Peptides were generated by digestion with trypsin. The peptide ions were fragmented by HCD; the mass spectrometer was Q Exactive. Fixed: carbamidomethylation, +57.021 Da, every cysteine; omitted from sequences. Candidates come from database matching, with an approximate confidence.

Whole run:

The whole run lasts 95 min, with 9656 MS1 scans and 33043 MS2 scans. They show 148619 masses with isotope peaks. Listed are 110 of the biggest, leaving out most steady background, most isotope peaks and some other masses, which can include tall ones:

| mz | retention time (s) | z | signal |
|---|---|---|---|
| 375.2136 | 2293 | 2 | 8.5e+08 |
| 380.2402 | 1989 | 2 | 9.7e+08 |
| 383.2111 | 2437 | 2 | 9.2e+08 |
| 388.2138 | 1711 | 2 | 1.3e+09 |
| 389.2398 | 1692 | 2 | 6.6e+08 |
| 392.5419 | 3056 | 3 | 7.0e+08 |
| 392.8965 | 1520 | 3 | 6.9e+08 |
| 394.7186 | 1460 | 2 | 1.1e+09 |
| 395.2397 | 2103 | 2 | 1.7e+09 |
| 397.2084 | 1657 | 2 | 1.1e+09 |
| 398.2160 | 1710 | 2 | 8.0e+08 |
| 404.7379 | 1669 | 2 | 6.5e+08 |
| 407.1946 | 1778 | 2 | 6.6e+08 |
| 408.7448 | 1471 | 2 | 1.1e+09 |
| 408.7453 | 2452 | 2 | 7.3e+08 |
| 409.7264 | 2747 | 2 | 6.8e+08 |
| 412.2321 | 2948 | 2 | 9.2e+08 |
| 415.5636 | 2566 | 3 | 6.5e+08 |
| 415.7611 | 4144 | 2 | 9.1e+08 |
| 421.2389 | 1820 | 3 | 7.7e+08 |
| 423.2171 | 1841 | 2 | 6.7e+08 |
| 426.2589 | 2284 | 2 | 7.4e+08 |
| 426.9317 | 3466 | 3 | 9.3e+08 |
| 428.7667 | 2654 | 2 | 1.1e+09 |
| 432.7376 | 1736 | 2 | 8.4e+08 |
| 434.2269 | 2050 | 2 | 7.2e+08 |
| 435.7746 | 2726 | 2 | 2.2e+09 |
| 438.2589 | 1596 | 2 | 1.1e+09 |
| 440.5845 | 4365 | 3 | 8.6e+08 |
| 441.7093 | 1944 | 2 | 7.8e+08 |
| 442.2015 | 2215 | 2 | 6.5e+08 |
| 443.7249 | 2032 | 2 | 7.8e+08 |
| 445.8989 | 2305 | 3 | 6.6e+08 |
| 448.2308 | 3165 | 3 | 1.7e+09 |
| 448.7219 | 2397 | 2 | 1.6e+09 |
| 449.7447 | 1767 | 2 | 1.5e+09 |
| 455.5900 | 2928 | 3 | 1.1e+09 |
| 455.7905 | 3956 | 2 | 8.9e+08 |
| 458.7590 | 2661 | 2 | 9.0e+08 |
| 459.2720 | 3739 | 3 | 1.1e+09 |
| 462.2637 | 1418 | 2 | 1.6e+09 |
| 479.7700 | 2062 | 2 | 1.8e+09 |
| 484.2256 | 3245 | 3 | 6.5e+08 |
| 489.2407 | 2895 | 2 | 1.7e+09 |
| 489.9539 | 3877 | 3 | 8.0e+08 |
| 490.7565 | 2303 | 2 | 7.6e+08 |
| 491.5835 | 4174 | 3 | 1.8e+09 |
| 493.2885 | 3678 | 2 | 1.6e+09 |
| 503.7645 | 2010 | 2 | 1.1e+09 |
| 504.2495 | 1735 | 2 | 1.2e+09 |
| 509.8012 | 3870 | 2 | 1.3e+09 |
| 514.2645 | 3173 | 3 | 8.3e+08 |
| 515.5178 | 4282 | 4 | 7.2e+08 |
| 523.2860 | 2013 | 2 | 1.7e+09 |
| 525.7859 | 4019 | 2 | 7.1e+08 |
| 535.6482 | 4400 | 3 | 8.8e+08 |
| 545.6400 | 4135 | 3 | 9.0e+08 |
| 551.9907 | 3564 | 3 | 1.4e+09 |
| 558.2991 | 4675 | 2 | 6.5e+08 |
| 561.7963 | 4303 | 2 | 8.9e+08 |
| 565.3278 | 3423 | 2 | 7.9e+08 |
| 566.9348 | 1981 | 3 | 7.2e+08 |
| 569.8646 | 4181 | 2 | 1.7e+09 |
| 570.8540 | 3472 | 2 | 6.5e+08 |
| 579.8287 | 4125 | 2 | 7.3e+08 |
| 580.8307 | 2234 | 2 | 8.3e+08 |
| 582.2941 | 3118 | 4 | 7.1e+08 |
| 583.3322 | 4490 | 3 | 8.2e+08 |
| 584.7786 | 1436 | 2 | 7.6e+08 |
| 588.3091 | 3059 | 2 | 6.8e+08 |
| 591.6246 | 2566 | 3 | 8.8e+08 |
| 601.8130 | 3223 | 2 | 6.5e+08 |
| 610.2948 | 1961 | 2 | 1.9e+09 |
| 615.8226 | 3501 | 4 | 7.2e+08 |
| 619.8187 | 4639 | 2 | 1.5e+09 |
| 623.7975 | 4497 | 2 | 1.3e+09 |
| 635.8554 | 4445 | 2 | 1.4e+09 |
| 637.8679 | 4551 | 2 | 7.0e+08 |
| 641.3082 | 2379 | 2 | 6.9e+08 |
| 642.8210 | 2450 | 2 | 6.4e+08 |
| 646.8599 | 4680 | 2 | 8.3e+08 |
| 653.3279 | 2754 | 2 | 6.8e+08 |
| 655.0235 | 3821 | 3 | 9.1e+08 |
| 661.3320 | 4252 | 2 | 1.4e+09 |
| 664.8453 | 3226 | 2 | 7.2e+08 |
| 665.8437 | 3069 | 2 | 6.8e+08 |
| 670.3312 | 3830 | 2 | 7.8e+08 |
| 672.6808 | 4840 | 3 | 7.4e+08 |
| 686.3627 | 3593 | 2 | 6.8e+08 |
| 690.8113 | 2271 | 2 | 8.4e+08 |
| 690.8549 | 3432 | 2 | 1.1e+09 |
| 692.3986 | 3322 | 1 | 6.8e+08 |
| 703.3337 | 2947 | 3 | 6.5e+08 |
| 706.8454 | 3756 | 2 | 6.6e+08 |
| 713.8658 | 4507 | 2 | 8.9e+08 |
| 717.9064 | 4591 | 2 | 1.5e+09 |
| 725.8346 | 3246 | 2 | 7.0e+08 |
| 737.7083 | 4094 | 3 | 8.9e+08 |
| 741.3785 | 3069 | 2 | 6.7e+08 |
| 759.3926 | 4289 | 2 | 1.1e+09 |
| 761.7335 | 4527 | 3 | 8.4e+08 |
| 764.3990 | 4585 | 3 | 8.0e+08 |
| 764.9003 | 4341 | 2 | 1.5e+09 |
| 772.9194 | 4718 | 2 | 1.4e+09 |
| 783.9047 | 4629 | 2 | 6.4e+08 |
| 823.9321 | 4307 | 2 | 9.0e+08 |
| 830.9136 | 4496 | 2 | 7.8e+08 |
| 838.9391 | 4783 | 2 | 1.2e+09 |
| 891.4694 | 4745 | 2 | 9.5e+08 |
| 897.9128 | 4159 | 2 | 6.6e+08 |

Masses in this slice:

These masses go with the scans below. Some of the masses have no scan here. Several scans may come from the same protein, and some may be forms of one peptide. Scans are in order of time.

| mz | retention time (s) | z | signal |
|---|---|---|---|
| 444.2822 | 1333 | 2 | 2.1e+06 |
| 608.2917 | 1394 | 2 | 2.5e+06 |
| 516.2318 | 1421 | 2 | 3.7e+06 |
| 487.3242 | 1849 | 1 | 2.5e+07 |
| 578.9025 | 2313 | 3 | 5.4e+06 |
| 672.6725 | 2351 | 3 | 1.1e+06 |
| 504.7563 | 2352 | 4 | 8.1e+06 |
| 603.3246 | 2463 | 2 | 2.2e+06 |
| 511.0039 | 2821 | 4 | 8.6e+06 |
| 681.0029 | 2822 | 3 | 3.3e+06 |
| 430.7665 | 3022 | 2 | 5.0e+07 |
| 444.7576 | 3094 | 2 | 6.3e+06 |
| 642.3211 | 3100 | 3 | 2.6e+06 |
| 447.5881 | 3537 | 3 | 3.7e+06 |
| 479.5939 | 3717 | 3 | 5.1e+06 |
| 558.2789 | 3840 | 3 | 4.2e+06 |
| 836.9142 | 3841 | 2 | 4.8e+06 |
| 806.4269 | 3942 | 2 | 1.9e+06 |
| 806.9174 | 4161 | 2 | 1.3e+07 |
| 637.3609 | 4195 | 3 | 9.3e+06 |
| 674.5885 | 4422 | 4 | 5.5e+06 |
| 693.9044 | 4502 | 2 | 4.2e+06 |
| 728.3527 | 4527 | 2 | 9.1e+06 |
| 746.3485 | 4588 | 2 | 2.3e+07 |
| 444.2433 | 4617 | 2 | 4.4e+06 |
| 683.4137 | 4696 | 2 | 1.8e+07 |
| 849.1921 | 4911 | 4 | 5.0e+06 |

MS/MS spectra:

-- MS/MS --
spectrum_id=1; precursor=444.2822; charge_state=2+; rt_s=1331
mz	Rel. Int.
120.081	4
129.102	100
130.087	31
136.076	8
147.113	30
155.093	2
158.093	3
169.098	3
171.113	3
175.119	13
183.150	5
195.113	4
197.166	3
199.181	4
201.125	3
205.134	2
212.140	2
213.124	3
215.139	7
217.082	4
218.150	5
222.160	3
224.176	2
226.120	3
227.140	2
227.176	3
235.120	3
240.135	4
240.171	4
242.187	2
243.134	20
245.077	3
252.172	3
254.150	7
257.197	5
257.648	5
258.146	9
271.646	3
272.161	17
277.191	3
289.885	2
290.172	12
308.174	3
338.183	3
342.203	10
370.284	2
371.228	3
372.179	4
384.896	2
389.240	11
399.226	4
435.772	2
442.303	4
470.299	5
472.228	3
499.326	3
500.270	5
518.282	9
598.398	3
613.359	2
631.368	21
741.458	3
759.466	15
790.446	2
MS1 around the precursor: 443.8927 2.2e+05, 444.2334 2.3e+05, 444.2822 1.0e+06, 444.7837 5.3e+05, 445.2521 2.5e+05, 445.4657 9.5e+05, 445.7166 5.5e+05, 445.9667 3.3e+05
Proposed peptides:
1. KLKEEIK, probability 75%
2. KLEEIKK, probability 10%
Ion assignments (best match): 129.102 y1-H2O | 130.087 y1-NH3 | 147.113 y1 | 224.176 b2-H2O | 242.187 b2 | 370.284 b3 | 371.228 b6 2+ | 372.179 int EEI | 389.240 y3 | 435.772 prec-NH3 2+ | 499.326 b4 | 500.270 y4-H2O | 518.282 y4 | 741.458 b6 | 759.466 y6

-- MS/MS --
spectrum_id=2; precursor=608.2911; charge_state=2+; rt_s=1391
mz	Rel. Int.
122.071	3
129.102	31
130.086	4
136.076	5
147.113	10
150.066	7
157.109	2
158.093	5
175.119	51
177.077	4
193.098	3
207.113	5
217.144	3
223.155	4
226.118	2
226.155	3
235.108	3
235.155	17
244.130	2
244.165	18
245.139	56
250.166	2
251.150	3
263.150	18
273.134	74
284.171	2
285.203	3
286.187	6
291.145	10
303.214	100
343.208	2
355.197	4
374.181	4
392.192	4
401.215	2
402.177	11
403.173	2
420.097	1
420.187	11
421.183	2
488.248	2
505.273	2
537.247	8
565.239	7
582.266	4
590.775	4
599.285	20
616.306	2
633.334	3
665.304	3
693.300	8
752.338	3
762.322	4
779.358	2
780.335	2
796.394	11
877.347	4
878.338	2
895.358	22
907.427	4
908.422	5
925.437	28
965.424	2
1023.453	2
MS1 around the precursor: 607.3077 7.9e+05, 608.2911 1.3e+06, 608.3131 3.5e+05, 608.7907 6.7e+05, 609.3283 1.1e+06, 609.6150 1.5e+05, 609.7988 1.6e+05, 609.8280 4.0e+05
Proposed peptides:
1. RKEDSYFDR, probability 40%
Ion assignments: 136.076 imm. Y | 157.109 y1-H2O | 158.093 y1-NH3 | 175.119 y1 | 285.203 b2 | 420.187 y3-NH3 | 582.266 y4-H2O | 599.285 prec-H2O 2+ | 616.306 b5 | 779.358 b6 | 908.422 b7-H2O | 1023.453 b8-H2O

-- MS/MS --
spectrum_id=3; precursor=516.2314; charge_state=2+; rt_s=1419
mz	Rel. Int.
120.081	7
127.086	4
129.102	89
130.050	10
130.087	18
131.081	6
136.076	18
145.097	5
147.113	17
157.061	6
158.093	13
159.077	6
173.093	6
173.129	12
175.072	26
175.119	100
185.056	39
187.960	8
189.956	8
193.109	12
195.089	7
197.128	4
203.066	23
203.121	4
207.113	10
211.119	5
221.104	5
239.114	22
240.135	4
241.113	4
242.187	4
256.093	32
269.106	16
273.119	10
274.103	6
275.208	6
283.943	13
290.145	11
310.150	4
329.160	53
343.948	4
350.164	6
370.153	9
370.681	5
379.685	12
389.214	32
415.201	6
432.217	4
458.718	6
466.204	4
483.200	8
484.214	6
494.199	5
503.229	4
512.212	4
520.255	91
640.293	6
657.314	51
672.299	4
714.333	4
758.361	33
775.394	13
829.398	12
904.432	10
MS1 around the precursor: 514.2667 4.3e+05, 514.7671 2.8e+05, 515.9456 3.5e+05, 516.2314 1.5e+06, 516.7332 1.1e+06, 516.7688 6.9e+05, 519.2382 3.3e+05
Proposed peptides:
1. DSATHMVDR, probability 99%
Ion assignments: 131.081 int SA-CO | 145.097 int AT-CO | 158.093 y1-NH3 | 159.077 int SA | 173.093 int AT | 175.072 a2 | 175.119 y1 | 185.056 b2-H2O | 203.066 b2 | 211.119 int TH-CO | 221.104 int TH-H2O | 239.114 int TH | 241.113 int HM-CO | 256.093 b3-H2O | 269.106 int HM | 273.119 y2-NH3 | 274.103 b3 | 290.145 y2 | 310.150 int ATH | 329.160 y5 2+ | 370.153 int THM | 370.681 y6-H2O 2+ | 379.685 y6 2+ | 389.214 y3 | 415.201 y7 2+ | 458.718 y8 2+ | 483.200 int HMVD | 484.214 a5 | 494.199 b5-H2O | 503.229 y4-NH3 | 512.212 b5 | 520.255 y4 | 640.293 y5-NH3 | 657.314 y5 | 758.361 y6 | 829.398 y7

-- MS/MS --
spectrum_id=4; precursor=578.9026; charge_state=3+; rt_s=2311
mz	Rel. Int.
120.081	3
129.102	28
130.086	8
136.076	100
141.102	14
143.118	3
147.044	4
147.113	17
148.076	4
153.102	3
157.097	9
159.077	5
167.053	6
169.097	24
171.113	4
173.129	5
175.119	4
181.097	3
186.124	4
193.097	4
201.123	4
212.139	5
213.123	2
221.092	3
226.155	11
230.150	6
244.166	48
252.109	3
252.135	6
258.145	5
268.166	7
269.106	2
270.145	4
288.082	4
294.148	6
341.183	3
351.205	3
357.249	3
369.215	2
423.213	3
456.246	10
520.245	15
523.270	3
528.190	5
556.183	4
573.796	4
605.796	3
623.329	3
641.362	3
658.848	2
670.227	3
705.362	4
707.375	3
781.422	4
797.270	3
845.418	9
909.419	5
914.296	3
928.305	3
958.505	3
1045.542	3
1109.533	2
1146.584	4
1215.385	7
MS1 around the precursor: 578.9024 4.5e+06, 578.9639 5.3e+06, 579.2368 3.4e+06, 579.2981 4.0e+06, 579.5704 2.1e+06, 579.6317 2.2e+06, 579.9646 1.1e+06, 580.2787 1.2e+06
Proposed peptides:
1. YGDDMHNEDADDIPK, probability 90%
Ion assignments: 129.102 y1-H2O | 130.086 y1-NH3 | 136.076 imm. Y | 147.113 y1 | 193.097 a2 | 221.092 b2 | 226.155 y2-H2O | 244.166 y2 | 288.082 int GDD | 357.249 y3
Looks chimeric with: VGTPAVTSLGM[Oxidation]GKPEM[Oxidation]K, 3+, precursor 578.96. Ions: 157.097 b2 | 258.145 b3 | 294.148 y2 | 520.245 y4 | 705.362 y6 | 909.419 y8 | 1109.533 y10

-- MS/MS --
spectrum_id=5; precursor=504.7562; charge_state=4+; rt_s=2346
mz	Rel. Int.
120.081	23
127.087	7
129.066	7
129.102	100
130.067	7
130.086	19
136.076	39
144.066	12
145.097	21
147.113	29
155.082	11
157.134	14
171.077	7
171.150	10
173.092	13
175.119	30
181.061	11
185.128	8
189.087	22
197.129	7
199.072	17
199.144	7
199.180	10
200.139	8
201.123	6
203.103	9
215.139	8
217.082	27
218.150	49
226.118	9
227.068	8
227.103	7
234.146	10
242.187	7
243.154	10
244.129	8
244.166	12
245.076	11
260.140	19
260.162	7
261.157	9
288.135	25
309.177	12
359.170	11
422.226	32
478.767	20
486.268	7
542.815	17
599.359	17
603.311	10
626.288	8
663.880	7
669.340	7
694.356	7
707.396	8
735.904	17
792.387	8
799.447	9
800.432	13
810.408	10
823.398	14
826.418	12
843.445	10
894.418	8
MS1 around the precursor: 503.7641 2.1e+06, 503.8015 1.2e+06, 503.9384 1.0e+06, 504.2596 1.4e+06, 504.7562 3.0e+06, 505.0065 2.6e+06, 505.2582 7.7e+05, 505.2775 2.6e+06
Proposed peptides:
1. ATEDEGSELKIPEATNRR, probability 99%
Ion assignments: 145.097 a2 | 155.082 b2-H2O | 173.092 b2 | 175.119 y1 | 309.177 y5 2+ | 422.226 y7 2+ | 478.767 y8 2+ | 542.815 y9 2+ | 599.359 y10 2+ | 663.880 y11 2+ | 707.396 y12 2+ | 735.904 y13 2+ | 800.432 y14 2+ | 826.418 y7-NH3 | 843.445 y7

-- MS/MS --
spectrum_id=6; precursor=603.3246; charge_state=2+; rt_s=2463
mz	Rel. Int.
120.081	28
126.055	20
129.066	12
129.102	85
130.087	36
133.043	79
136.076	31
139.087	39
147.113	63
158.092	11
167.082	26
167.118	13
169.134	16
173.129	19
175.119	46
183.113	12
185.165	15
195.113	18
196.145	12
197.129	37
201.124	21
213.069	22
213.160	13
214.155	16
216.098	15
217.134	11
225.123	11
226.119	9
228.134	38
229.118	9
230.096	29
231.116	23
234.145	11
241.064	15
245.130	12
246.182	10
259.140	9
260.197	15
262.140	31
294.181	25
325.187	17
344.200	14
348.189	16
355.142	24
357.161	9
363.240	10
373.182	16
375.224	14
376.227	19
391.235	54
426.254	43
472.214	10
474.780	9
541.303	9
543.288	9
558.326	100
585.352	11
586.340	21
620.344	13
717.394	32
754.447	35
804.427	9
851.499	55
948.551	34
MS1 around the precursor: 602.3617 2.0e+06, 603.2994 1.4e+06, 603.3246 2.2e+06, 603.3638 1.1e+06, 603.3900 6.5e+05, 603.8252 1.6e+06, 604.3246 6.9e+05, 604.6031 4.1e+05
Proposed peptides:
1. CPPPPVPLNSK, probability 99%
Ion assignments: 129.102 y1-H2O | 130.087 y1-NH3 | 133.043 a1 | 147.113 y1 | 230.096 a2 | 234.145 y2 | 294.181 int PPV | 325.187 int PLN | 348.189 y3 | 355.142 b3 | 391.235 int PPPV | 426.254 y8 2+ | 474.780 y9 2+ | 541.303 y5-NH3 | 558.326 y5 | 754.447 y7 | 851.499 y8 | 948.551 y9

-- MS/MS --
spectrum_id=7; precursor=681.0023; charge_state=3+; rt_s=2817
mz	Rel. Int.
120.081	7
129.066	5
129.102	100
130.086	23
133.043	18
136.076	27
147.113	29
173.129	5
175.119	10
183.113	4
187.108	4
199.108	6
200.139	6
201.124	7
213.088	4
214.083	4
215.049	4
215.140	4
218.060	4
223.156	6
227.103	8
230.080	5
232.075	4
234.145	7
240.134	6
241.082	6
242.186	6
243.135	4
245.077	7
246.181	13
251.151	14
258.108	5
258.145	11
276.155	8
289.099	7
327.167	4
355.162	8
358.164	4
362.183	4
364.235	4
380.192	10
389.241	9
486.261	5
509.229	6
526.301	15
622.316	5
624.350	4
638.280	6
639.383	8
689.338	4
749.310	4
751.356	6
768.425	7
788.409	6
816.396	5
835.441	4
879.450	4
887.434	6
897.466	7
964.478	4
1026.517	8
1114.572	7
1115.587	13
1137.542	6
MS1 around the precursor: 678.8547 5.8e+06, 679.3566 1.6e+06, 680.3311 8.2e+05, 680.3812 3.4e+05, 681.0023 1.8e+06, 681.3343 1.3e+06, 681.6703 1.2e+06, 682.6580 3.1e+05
Proposed peptides:
1. LKEDLCGAQEEELHIEK, probability 99%
Ion assignments: 129.102 y1-H2O | 130.086 y1-NH3 | 133.043 imm. C(cam) | 147.113 y1 | 242.186 b2 | 258.145 y2-H2O | 276.155 y2 | 289.099 int CGA | 358.164 int EDL | 364.235 int LHI | 380.192 b6 2+ | 389.241 y3 | 486.261 b4 | 526.301 y4 | 639.383 y5 | 768.425 y6 | 816.396 b7 | 879.450 y7-H2O | 887.434 b8 | 897.466 y7 | 1026.517 y8 | 1137.542 y9-NH3

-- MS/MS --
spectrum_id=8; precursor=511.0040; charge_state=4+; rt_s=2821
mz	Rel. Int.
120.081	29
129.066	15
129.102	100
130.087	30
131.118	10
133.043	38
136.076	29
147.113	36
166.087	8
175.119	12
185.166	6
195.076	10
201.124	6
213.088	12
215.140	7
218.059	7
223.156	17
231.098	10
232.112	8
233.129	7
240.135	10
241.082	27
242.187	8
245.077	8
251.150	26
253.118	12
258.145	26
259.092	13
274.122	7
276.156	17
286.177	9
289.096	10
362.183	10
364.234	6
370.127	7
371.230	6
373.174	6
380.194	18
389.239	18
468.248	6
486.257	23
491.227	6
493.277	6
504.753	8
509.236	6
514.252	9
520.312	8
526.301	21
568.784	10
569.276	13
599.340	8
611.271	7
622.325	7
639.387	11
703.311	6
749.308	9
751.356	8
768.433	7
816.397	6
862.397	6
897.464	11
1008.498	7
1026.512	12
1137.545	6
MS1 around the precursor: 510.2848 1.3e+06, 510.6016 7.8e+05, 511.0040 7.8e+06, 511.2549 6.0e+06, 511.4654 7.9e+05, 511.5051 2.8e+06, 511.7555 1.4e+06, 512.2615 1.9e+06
Same neutral mass as scan 7, at another charge and at about the same time. Recurring here: scan 7's y1, y2, y3, y4, y5, y6, y7 and y8.
Proposed peptides:
1. LKEDLCGAQEEELHIEK, probability 99%
Ion assignments: 129.102 y1-H2O | 130.087 y1-NH3 | 133.043 imm. C(cam) | 147.113 y1 | 242.187 b2 | 258.145 y2-H2O | 276.156 y2 | 289.096 int CGA | 364.234 int LHI | 371.230 b3 | 373.174 int KED | 380.194 b6 2+ | 389.239 y3 | 468.248 b4-H2O | 486.257 b4 | 493.277 int ELHI | 504.753 y8-H2O 2+ | 509.236 int EELH | 526.301 y4 | 568.784 y9-H2O 2+ | 569.276 y9-NH3 2+ | 599.340 b5 | 639.387 y5 | 768.433 y6 | 816.397 b7 | 897.464 y7 | 1008.498 y8-H2O | 1026.512 y8 | 1137.545 y9-NH3

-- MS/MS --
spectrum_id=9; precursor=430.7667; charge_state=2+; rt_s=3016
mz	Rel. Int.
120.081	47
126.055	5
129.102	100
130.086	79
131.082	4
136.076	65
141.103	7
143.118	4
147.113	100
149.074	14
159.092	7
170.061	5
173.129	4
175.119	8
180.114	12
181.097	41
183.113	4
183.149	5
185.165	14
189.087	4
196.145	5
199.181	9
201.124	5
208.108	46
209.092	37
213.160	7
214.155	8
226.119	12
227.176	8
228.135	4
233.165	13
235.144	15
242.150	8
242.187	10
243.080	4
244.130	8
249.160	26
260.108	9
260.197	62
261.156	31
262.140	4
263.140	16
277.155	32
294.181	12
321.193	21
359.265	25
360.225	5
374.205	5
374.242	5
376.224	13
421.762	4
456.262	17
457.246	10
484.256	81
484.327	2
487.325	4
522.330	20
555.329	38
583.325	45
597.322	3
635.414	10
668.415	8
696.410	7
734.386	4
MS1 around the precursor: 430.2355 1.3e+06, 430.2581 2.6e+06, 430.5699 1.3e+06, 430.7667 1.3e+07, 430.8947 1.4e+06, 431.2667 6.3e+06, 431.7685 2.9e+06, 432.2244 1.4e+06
Proposed peptides:
1. QPLYVLK, probability 99%
Ion assignments: 129.102 y1-H2O | 130.086 y1-NH3 | 136.076 imm. Y | 147.113 y1 | 185.165 int VL-CO | 208.108 b2-H2O | 209.092 b2-NH3 | 213.160 int VL | 226.119 b2 | 235.144 int YV-CO | 242.187 y2-H2O | 249.160 int LY-CO | 260.197 y2 | 263.140 int YV | 277.155 int LY | 321.193 b3-H2O | 359.265 y3 | 374.205 int PLY | 376.224 int LYV | 421.762 prec-H2O 2+ | 484.256 b4-H2O | 522.330 y4 | 583.325 b5-H2O | 635.414 y5 | 696.410 b6-H2O

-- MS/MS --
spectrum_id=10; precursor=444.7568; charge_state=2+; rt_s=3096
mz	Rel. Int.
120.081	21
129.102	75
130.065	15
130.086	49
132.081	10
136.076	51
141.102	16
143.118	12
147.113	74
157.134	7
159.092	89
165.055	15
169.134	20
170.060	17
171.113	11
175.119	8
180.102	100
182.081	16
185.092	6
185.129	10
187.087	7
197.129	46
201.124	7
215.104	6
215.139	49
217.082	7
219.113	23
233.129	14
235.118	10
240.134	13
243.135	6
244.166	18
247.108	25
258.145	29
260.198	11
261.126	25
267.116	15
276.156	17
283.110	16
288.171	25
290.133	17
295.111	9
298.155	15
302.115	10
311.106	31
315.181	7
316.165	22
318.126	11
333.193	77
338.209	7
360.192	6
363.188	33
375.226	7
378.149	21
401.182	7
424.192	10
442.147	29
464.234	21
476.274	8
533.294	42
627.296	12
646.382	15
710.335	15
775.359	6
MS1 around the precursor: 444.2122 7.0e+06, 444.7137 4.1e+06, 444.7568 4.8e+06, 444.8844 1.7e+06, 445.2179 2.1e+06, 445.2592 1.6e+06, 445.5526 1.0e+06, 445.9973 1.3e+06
Proposed peptides:
1. ELLGLSEK, probability 95%
Ion assignments: 129.102 y1-H2O | 130.086 y1-NH3 | 147.113 y1 | 215.139 a2 | 243.135 b2 | 258.145 y2-H2O | 276.156 y2 | 315.181 y6-NH3 2+ | 338.209 b3-H2O | 363.188 y3 | 476.274 y4 | 533.294 y5 | 646.382 y6

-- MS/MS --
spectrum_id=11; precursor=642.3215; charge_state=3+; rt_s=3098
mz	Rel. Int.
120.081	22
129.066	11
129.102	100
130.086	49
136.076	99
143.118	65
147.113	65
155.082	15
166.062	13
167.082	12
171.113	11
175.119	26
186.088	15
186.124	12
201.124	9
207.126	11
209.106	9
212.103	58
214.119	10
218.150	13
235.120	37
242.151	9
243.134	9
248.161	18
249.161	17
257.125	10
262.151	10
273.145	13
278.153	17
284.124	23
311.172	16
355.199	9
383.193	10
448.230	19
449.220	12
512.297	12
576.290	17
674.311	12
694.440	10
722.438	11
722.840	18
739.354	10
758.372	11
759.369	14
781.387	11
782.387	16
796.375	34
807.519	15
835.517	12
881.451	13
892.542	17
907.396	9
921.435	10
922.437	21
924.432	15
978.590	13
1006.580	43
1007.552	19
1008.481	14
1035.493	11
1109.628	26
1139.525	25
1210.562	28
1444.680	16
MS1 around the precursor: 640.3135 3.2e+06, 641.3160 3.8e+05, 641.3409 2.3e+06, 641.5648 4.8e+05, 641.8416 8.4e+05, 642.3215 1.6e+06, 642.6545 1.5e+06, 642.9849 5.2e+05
Proposed peptides:
1. GLPNVPHASQQGYQWSR, probability 99%
Ion assignments: 136.076 imm. Y | 143.118 a2 | 171.113 b2 | 175.119 y1 | 262.151 y2 | 311.172 int PNV | 448.230 y3 | 576.290 y4 | 674.311 y11 2+ | 722.840 y12 2+ | 739.354 y5 | 796.375 y6 | 924.432 y7 | 1139.525 y9 | 1210.562 y10 | 1444.680 y12

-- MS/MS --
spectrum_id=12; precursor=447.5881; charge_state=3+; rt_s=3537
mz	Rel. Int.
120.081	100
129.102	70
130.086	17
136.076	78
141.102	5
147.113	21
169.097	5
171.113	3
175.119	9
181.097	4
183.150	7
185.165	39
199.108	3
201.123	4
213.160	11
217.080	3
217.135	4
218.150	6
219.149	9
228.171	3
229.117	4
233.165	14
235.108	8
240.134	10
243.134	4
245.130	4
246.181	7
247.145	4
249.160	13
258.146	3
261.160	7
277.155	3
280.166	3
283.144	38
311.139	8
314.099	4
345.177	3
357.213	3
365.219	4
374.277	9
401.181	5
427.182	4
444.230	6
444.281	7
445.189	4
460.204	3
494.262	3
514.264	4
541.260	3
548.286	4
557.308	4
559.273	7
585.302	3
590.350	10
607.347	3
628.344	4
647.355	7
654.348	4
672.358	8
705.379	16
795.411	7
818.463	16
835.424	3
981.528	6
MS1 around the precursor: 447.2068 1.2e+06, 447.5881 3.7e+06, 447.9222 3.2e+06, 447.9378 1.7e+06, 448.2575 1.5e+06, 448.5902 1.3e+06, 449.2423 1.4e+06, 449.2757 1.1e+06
Proposed peptides:
1. VLFYLDSEKVK, probability 99%
Ion assignments: 120.081 imm. F | 129.102 y1-H2O | 130.086 y1-NH3 | 136.076 imm. Y | 147.113 y1 | 185.165 a2 | 201.123 int LD-CO | 213.160 b2 | 217.080 int SE | 228.171 y2-H2O | 229.117 int LD | 233.165 int LF-CO | 240.134 int EK-H2O | 246.181 y2 | 249.160 int YL-CO | 258.146 int EK | 261.160 int LF | 277.155 int YL | 283.144 int FY-CO | 311.139 int FY | 345.177 int SEK | 357.213 int EKV | 374.277 y3 | 460.204 int DSEK | 548.286 b9 2+ | 590.350 y5 | 705.379 y6 | 818.463 y7 | 981.528 y8

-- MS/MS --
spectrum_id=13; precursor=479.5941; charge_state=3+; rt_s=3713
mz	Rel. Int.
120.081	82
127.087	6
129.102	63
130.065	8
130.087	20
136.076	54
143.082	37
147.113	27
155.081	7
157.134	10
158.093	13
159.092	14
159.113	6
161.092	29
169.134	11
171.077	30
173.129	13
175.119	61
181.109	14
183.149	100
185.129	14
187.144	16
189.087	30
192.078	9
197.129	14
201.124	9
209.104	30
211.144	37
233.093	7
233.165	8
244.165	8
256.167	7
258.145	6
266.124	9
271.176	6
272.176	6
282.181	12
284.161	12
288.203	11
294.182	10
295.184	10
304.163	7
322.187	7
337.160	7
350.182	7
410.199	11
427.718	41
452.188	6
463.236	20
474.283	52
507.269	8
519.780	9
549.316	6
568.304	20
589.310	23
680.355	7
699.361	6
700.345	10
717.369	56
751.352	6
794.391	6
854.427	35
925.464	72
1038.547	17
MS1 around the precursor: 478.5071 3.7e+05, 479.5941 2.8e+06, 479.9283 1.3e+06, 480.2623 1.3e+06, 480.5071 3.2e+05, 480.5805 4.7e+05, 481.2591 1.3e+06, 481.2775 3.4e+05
Proposed peptides:
1. STLPIAHQDWLR, probability 99%
Ion assignments: 157.134 int IA-CO | 158.093 y1-NH3 | 159.092 imm. W | 161.092 a2 | 171.077 b2-H2O | 175.119 y1 | 181.109 int AH-CO | 183.149 int LP-CO | 185.129 int IA | 189.087 b2 | 209.104 int AH | 211.144 int LP | 266.124 int HQ | 271.176 y2-NH3 | 282.181 int PIA | 284.161 b3-H2O | 288.203 y2 | 322.187 int IAH | 337.160 int AHQ | 350.182 y5-H2O 2+ | 427.718 y6 2+ | 452.188 int AHQD | 463.236 y7 2+ | 474.283 y3 | 519.780 y8 2+ | 568.304 y9 2+ | 589.310 y4 | 699.361 y5-H2O | 700.345 y5-NH3 | 717.369 y5 | 854.427 y6 | 925.464 y7 | 1038.547 y8

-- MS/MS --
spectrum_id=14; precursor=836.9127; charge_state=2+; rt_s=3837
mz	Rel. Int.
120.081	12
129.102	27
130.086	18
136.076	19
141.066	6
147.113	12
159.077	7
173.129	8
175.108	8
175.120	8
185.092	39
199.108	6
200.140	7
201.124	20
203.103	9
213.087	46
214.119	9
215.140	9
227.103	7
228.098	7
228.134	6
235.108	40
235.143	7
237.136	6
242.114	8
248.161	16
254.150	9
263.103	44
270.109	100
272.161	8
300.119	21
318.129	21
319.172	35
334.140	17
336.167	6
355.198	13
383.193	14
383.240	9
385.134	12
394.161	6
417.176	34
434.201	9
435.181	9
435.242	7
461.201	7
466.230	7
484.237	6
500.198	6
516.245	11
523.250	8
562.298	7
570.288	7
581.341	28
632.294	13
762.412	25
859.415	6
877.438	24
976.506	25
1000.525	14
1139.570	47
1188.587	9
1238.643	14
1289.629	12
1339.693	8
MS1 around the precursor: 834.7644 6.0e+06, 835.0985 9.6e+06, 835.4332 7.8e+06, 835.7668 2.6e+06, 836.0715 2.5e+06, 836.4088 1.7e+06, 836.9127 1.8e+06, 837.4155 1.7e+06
Proposed peptides:
1. DFATVYVDTVKDSGR, probability 99%
Ion assignments: 120.081 imm. F | 136.076 imm. Y | 175.120 y1 | 235.108 a2 | 254.150 int ATV-H2O | 263.103 b2 | 272.161 int ATV | 319.172 y3 | 334.140 b3 | 417.176 b4-H2O | 434.201 y4 | 516.245 b5-H2O | 562.298 y5 | 570.288 y10 2+ | 762.412 y7 | 877.438 y8 | 976.506 y9 | 1139.570 y10 | 1238.643 y11 | 1339.693 y12

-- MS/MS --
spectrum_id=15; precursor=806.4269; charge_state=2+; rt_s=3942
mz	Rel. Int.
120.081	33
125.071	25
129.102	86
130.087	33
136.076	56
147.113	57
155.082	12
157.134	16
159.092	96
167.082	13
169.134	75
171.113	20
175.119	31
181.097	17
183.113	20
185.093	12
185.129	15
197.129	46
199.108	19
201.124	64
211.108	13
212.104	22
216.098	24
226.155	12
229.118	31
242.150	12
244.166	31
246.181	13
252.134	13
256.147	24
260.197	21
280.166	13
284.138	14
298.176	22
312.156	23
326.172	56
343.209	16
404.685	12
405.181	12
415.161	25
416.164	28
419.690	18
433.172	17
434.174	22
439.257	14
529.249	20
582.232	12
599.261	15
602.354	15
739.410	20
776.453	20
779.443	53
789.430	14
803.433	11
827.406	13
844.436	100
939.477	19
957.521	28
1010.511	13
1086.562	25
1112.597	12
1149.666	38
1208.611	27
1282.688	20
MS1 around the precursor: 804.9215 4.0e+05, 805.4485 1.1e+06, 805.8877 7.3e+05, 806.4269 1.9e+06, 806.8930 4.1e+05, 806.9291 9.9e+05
Proposed peptides:
1. EVTPVELPNCNLVK, probability 99%
Ion assignments: 129.102 y1-H2O | 130.087 y1-NH3 | 147.113 y1 | 201.124 a2 | 211.108 b2-H2O | 229.118 b2 | 246.181 y2 | 280.166 int VTP-H2O | 298.176 int VTP | 312.156 b3-H2O | 326.172 int PVE | 439.257 int PVEL | 599.261 int PNCNL | 827.406 y7-NH3 | 844.436 y7 | 957.521 y8 | 1086.562 y9 | 1282.688 y11

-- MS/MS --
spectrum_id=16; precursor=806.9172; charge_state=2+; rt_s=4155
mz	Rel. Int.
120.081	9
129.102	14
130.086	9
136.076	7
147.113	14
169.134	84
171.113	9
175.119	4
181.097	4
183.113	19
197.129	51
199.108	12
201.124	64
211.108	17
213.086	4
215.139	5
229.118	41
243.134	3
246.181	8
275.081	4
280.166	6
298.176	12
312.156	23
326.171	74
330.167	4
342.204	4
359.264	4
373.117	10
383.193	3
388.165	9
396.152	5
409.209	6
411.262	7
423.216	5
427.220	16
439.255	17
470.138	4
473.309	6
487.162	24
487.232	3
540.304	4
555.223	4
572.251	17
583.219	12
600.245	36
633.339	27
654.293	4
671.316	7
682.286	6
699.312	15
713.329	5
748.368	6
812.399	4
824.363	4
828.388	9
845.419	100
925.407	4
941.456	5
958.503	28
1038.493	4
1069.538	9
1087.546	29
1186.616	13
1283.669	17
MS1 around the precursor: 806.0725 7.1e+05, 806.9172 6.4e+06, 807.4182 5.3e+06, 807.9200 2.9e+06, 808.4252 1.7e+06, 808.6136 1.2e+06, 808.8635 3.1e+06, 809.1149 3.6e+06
Relative to scan 15, the neutral mass is about 0.98 Da heavier. The peaks in common include scan 15's b2, y1 and y2. Shifted by that mass: scan 15's y7 to 845.419, y8 to 958.503, y9 to 1087.546, y11 to 1283.669.
Proposed peptides:
1. EVTPVELPN[Deamidated]CNLVK, probability 99%
Ion assignments: 129.102 y1-H2O | 130.086 y1-NH3 | 147.113 y1 | 169.134 int PV-CO | 171.113 int TP-CO | 181.097 int TP-H2O | 197.129 int PV | 199.108 int TP | 201.124 a2 | 211.108 b2-H2O | 213.086 int PN[Deamidated] | 215.139 int EL-CO | 229.118 b2 | 243.134 int EL | 246.181 y2 | 275.081 int CN | 280.166 int VTP-H2O | 298.176 int VTP | 312.156 b3-H2O | 326.171 int PVE | 330.167 b3 | 342.204 int VEL | 359.264 y3 | 373.117 int PN[Deamidated]C | 388.165 int CNL | 409.209 b4-H2O | 423.216 y7 2+ | 427.220 b4 | 439.255 int PVEL | 473.309 y4 | 487.162 int PN[Deamidated]CN | 487.232 int CNLV | 600.245 int PN[Deamidated]CNL | 633.339 y5 | 699.312 int PN[Deamidated]CNLV | 748.368 y6 | 828.388 y7-NH3 | 845.419 y7 | 958.503 y8 | 1069.538 y9-H2O | 1087.546 y9 | 1186.616 y10 | 1283.669 y11

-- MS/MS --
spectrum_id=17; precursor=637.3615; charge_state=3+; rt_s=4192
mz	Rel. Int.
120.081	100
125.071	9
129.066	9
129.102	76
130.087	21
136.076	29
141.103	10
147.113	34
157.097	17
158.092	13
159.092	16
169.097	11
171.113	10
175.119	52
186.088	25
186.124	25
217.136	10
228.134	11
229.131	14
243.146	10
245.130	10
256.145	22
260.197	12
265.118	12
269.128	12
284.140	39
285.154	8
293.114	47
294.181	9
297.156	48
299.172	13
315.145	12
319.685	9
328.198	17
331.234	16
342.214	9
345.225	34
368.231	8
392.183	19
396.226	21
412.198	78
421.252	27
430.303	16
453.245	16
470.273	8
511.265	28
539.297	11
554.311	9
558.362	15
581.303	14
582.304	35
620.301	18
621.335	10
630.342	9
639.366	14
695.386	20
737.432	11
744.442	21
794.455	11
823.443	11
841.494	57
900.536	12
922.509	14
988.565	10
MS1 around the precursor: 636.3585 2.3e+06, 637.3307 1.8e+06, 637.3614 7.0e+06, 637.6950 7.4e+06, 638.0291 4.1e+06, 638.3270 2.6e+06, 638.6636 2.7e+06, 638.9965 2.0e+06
Proposed peptides:
1. VGGKPAQVGQFPWQVAIK, probability 99%
Ion assignments: 120.081 imm. F | 129.102 a2 | 130.087 y1-NH3 | 141.103 int PA-CO | 147.113 y1 | 157.097 b2 | 158.092 int GQ-CO | 159.092 imm. W | 169.097 int PA | 171.113 int VA | 186.088 int GQ | 186.124 a3 | 217.136 int FP-CO | 228.134 int QV | 243.146 int GGK | 245.130 int FP | 256.145 int PW-CO | 260.197 y2 | 284.140 int PW | 285.154 int QVG | 297.156 int PAQ | 299.172 int AQV | 315.145 int WQ | 319.685 b7 2+ | 331.234 y3 | 342.214 b4 | 396.226 int PAQV | 412.198 int PWQ | 421.252 y7 2+ | 430.303 y4 | 453.245 b10-NH3 2+ | 511.265 int PWQV | 558.362 y5 | 581.303 int PAQVGQ | 582.304 int PWQVA | 621.335 b7-NH3 | 695.386 int PWQVAI | 737.432 b8 | 744.442 y6 | 794.455 b9 | 841.494 y7 | 922.509 b10 | 988.565 y8

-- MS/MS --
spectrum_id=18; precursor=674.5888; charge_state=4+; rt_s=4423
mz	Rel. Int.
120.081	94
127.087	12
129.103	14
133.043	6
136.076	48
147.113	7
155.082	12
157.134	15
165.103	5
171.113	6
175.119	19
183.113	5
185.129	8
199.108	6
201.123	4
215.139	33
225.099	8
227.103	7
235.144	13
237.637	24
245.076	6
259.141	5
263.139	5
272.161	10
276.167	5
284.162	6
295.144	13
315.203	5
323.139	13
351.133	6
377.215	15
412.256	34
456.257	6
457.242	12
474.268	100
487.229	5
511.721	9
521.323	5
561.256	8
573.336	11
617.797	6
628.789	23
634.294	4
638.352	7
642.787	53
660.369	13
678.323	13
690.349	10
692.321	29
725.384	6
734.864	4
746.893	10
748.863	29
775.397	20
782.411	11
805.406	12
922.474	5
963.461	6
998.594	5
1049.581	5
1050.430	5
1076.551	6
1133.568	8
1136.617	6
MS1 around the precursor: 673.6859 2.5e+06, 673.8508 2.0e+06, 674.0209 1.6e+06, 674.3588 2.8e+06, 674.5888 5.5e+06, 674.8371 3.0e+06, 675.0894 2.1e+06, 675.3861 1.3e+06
Proposed peptides:
1. YVSHFETEGPHVLLYFDSVPTTR isolated at M+1, probability 99%
Ion assignments: 120.081 imm. F | 127.087 int GP-CO | 136.076 imm. Y | 155.082 int GP | 171.113 int PT-CO | 175.119 y1 | 199.108 int PT | 225.099 int SH | 235.144 a2 | 237.637 y4 2+ | 259.141 y2-NH3 | 263.139 b2 | 276.167 y2 | 284.162 int SVP | 377.215 y3 | 456.257 y4-H2O | 457.242 y4-NH3 | 474.268 y4 | 487.229 b4 | 573.336 y5 | 634.294 b5 | 642.787 b11 2+ | 660.369 y6 | 692.321 b12 2+ | 748.863 b13 2+ | 775.397 y7 | 805.406 b14 2+

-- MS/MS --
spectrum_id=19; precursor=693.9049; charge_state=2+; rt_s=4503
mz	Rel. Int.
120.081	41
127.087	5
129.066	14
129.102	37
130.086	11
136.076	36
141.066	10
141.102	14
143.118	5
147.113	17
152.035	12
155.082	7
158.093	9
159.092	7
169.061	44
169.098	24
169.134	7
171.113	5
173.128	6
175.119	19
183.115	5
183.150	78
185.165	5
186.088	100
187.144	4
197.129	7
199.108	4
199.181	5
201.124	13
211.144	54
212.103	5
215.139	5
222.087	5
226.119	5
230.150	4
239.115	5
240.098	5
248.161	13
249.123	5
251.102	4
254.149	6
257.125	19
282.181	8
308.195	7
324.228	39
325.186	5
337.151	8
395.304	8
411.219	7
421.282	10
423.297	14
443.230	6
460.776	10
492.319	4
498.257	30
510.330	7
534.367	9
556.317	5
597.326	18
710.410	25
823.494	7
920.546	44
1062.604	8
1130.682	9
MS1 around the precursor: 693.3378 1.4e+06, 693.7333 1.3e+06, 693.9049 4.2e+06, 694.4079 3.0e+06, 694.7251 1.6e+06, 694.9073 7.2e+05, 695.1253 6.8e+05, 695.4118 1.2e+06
Proposed peptides:
1. GQAPLPILVSYTK, probability 99%
Ion assignments: 129.102 y1-H2O | 130.086 y1-NH3 | 136.076 imm. Y | 141.102 int AP-CO | 147.113 y1 | 158.093 a2 | 169.061 b2-NH3 | 169.098 int AP | 183.150 int PL-CO | 186.088 b2 | 211.144 int PL | 230.150 y2-H2O | 239.115 b3-H2O | 240.098 b3-NH3 | 248.161 y2 | 251.102 int SY | 257.125 b3 | 282.181 int APL | 308.195 int PLP | 324.228 int LPI | 337.151 b4-NH3 | 421.282 int PLPI | 423.297 int PILV | 460.776 y8 2+ | 498.257 y4 | 510.330 int PILVS | 534.367 int PLPIL | 597.326 y5 | 710.410 y6 | 823.494 y7 | 920.546 y8 | 1130.682 y10

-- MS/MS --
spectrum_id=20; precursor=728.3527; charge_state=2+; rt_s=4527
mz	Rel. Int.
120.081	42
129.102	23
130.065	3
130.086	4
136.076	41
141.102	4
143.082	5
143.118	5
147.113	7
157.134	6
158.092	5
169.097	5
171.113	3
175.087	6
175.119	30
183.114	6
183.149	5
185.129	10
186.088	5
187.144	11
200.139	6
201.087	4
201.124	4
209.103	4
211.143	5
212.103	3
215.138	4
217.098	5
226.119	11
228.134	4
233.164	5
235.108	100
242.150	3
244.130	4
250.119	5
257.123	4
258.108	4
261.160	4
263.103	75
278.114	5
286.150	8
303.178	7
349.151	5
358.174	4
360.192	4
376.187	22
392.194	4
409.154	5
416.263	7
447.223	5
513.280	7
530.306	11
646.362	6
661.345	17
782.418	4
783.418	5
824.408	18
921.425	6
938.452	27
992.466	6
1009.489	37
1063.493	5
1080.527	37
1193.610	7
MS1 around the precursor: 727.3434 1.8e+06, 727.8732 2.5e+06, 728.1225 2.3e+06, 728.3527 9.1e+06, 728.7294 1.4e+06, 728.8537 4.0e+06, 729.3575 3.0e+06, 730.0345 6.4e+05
Proposed peptides:
1. DFLAANYMNLQR, probability 90%
Ion assignments: 120.081 imm. F | 136.076 imm. Y | 143.082 int AA | 157.134 int LA-CO | 158.092 y1-NH3 | 175.119 y1 | 185.129 int LA | 186.088 int AN | 200.139 int NL-CO | 228.134 int NL | 233.164 int FL-CO | 235.108 a2 | 242.150 int LQ | 250.119 int NY-CO | 257.123 int AAN | 261.160 int FL | 263.103 b2 | 278.114 int NY | 286.150 y2-NH3 | 303.178 y2 | 349.151 int ANY | 358.174 b3-H2O | 376.187 b3 | 409.154 int NYM | 416.263 y3 | 447.223 b4 | 513.280 y4-NH3 | 530.306 y4 | 661.345 y5 | 824.408 y6 | 921.425 y7-NH3 | 938.452 y7 | 992.466 y8-NH3 | 1009.489 y8 | 1063.493 y9-NH3 | 1080.527 y9 | 1193.610 y10

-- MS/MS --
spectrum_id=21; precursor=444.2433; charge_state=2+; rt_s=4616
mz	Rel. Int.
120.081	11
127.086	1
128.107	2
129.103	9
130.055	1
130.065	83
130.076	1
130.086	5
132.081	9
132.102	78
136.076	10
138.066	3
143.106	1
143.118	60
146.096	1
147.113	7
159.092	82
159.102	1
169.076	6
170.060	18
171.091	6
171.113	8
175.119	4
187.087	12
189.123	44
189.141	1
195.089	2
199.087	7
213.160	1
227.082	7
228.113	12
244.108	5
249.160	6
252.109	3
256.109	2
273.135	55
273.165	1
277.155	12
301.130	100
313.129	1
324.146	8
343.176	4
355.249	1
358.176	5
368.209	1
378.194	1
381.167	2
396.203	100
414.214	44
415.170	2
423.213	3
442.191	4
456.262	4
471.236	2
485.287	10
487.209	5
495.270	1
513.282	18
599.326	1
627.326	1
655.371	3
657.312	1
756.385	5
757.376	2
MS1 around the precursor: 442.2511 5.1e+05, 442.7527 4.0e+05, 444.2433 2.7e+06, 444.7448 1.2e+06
Proposed peptides:
1. HYLVWGL, probability 95%
Ion assignments: 132.102 y1 | 136.076 imm. Y | 159.092 imm. W | 171.113 y2-H2O | 189.123 y2 | 213.160 int LV | 244.108 int WG | 249.160 int YL-CO | 273.135 a2 | 277.155 int YL | 301.130 b2 | 343.176 int VWG | 396.203 b3-H2O | 414.214 b3 | 456.262 y4-H2O | 485.287 a4 | 495.270 b4-H2O | 513.282 b4 | 756.385 b6

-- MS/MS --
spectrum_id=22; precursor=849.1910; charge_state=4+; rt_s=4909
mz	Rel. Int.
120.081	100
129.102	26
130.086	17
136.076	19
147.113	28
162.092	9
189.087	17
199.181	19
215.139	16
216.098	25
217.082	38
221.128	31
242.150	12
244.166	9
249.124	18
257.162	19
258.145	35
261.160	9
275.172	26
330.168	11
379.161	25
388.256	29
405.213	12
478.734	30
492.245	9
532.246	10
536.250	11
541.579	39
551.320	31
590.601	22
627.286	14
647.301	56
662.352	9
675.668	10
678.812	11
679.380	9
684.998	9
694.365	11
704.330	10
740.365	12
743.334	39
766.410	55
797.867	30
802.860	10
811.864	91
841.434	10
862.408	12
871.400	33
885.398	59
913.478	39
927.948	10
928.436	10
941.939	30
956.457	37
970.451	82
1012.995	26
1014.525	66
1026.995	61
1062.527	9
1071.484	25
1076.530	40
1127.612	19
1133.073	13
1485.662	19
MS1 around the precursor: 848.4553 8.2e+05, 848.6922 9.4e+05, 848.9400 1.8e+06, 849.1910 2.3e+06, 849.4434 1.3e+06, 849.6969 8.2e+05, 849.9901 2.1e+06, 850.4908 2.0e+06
Proposed peptides:
1. SEIAHRFN[Deamidated]DVGEEHFIGLVLITFSQYLQK isolated at M+2, probability 90%
Ion assignments: 120.081 imm. F | 129.102 y1-H2O | 130.086 y1-NH3 | 136.076 imm. Y | 147.113 y1 | 189.087 a2 | 215.139 int IT | 216.098 int SQ | 217.082 b2 | 221.128 int TF-CO | 242.150 int LQ | 249.124 int TF | 257.162 y2-H2O | 258.145 y2-NH3 | 261.160 int FI | 275.172 y2 | 330.168 b3 | 379.161 int SQY | 388.256 y3 | 405.213 int QYL | 478.734 b8 2+ | 492.245 int SQYL | 536.250 b9 2+ | 541.579 b14 3+ | 551.320 y4 | 590.601 b15 3+ | 647.301 b17 3+ | 662.352 y5-NH3 | 678.812 b12 2+ | 679.380 y5 | 684.998 b18 3+ | 694.365 b6 | 743.334 b13 2+ | 766.410 y6 | 802.860 b14-H2O 2+ | 811.864 b14 2+ | 841.434 b7 | 885.398 b15 2+ | 913.478 y7 | 941.939 b16 2+ | 956.457 b8 | 970.451 b17 2+ | 1014.525 y8 | 1026.995 b18 2+ | 1071.484 b9 | 1076.530 b19 2+ | 1127.612 y9 | 1133.073 b20 2+ | 1485.662 b13

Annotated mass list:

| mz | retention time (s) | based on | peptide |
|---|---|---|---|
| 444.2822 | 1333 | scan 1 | KLKEEIK (uncertain) |
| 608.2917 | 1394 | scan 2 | RKEDSYFDR (only a guess) |
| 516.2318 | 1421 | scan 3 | DSATHMVDR |
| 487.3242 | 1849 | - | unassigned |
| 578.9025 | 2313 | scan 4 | YGDDMHNEDADDIPK |
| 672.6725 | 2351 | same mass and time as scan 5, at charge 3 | ATEDEGSELKIPEATNRR |
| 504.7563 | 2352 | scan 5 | ATEDEGSELKIPEATNRR |
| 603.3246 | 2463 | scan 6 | CPPPPVPLNSK |
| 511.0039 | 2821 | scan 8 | LKEDLCGAQEEELHIEK |
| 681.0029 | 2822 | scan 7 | LKEDLCGAQEEELHIEK |
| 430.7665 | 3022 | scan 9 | QPLYVLK |
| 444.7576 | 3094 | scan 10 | ELLGLSEK |
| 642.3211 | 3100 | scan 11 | GLPNVPHASQQGYQWSR |
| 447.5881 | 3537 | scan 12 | VLFYLDSEKVK |
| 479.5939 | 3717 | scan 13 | STLPIAHQDWLR |
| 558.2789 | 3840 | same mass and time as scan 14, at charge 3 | DFATVYVDTVKDSGR |
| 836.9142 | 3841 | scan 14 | DFATVYVDTVKDSGR |
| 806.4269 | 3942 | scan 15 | EVTPVELPNCNLVK |
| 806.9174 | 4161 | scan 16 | EVTPVELPN[Deamidated]CNLVK |
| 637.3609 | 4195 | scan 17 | VGGKPAQVGQFPWQVAIK |
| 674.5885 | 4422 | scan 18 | YVSHFETEGPHVLLYFDSVPTTR isolated at M+1 |
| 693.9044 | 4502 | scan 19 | GQAPLPILVSYTK |
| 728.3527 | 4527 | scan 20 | DFLAANYMNLQR |
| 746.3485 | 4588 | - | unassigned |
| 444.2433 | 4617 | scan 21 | HYLVWGL |
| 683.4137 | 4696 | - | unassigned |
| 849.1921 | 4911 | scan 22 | SEIAHRFN[Deamidated]DVGEEHFIGLVLITFSQYLQK isolated at M+2 |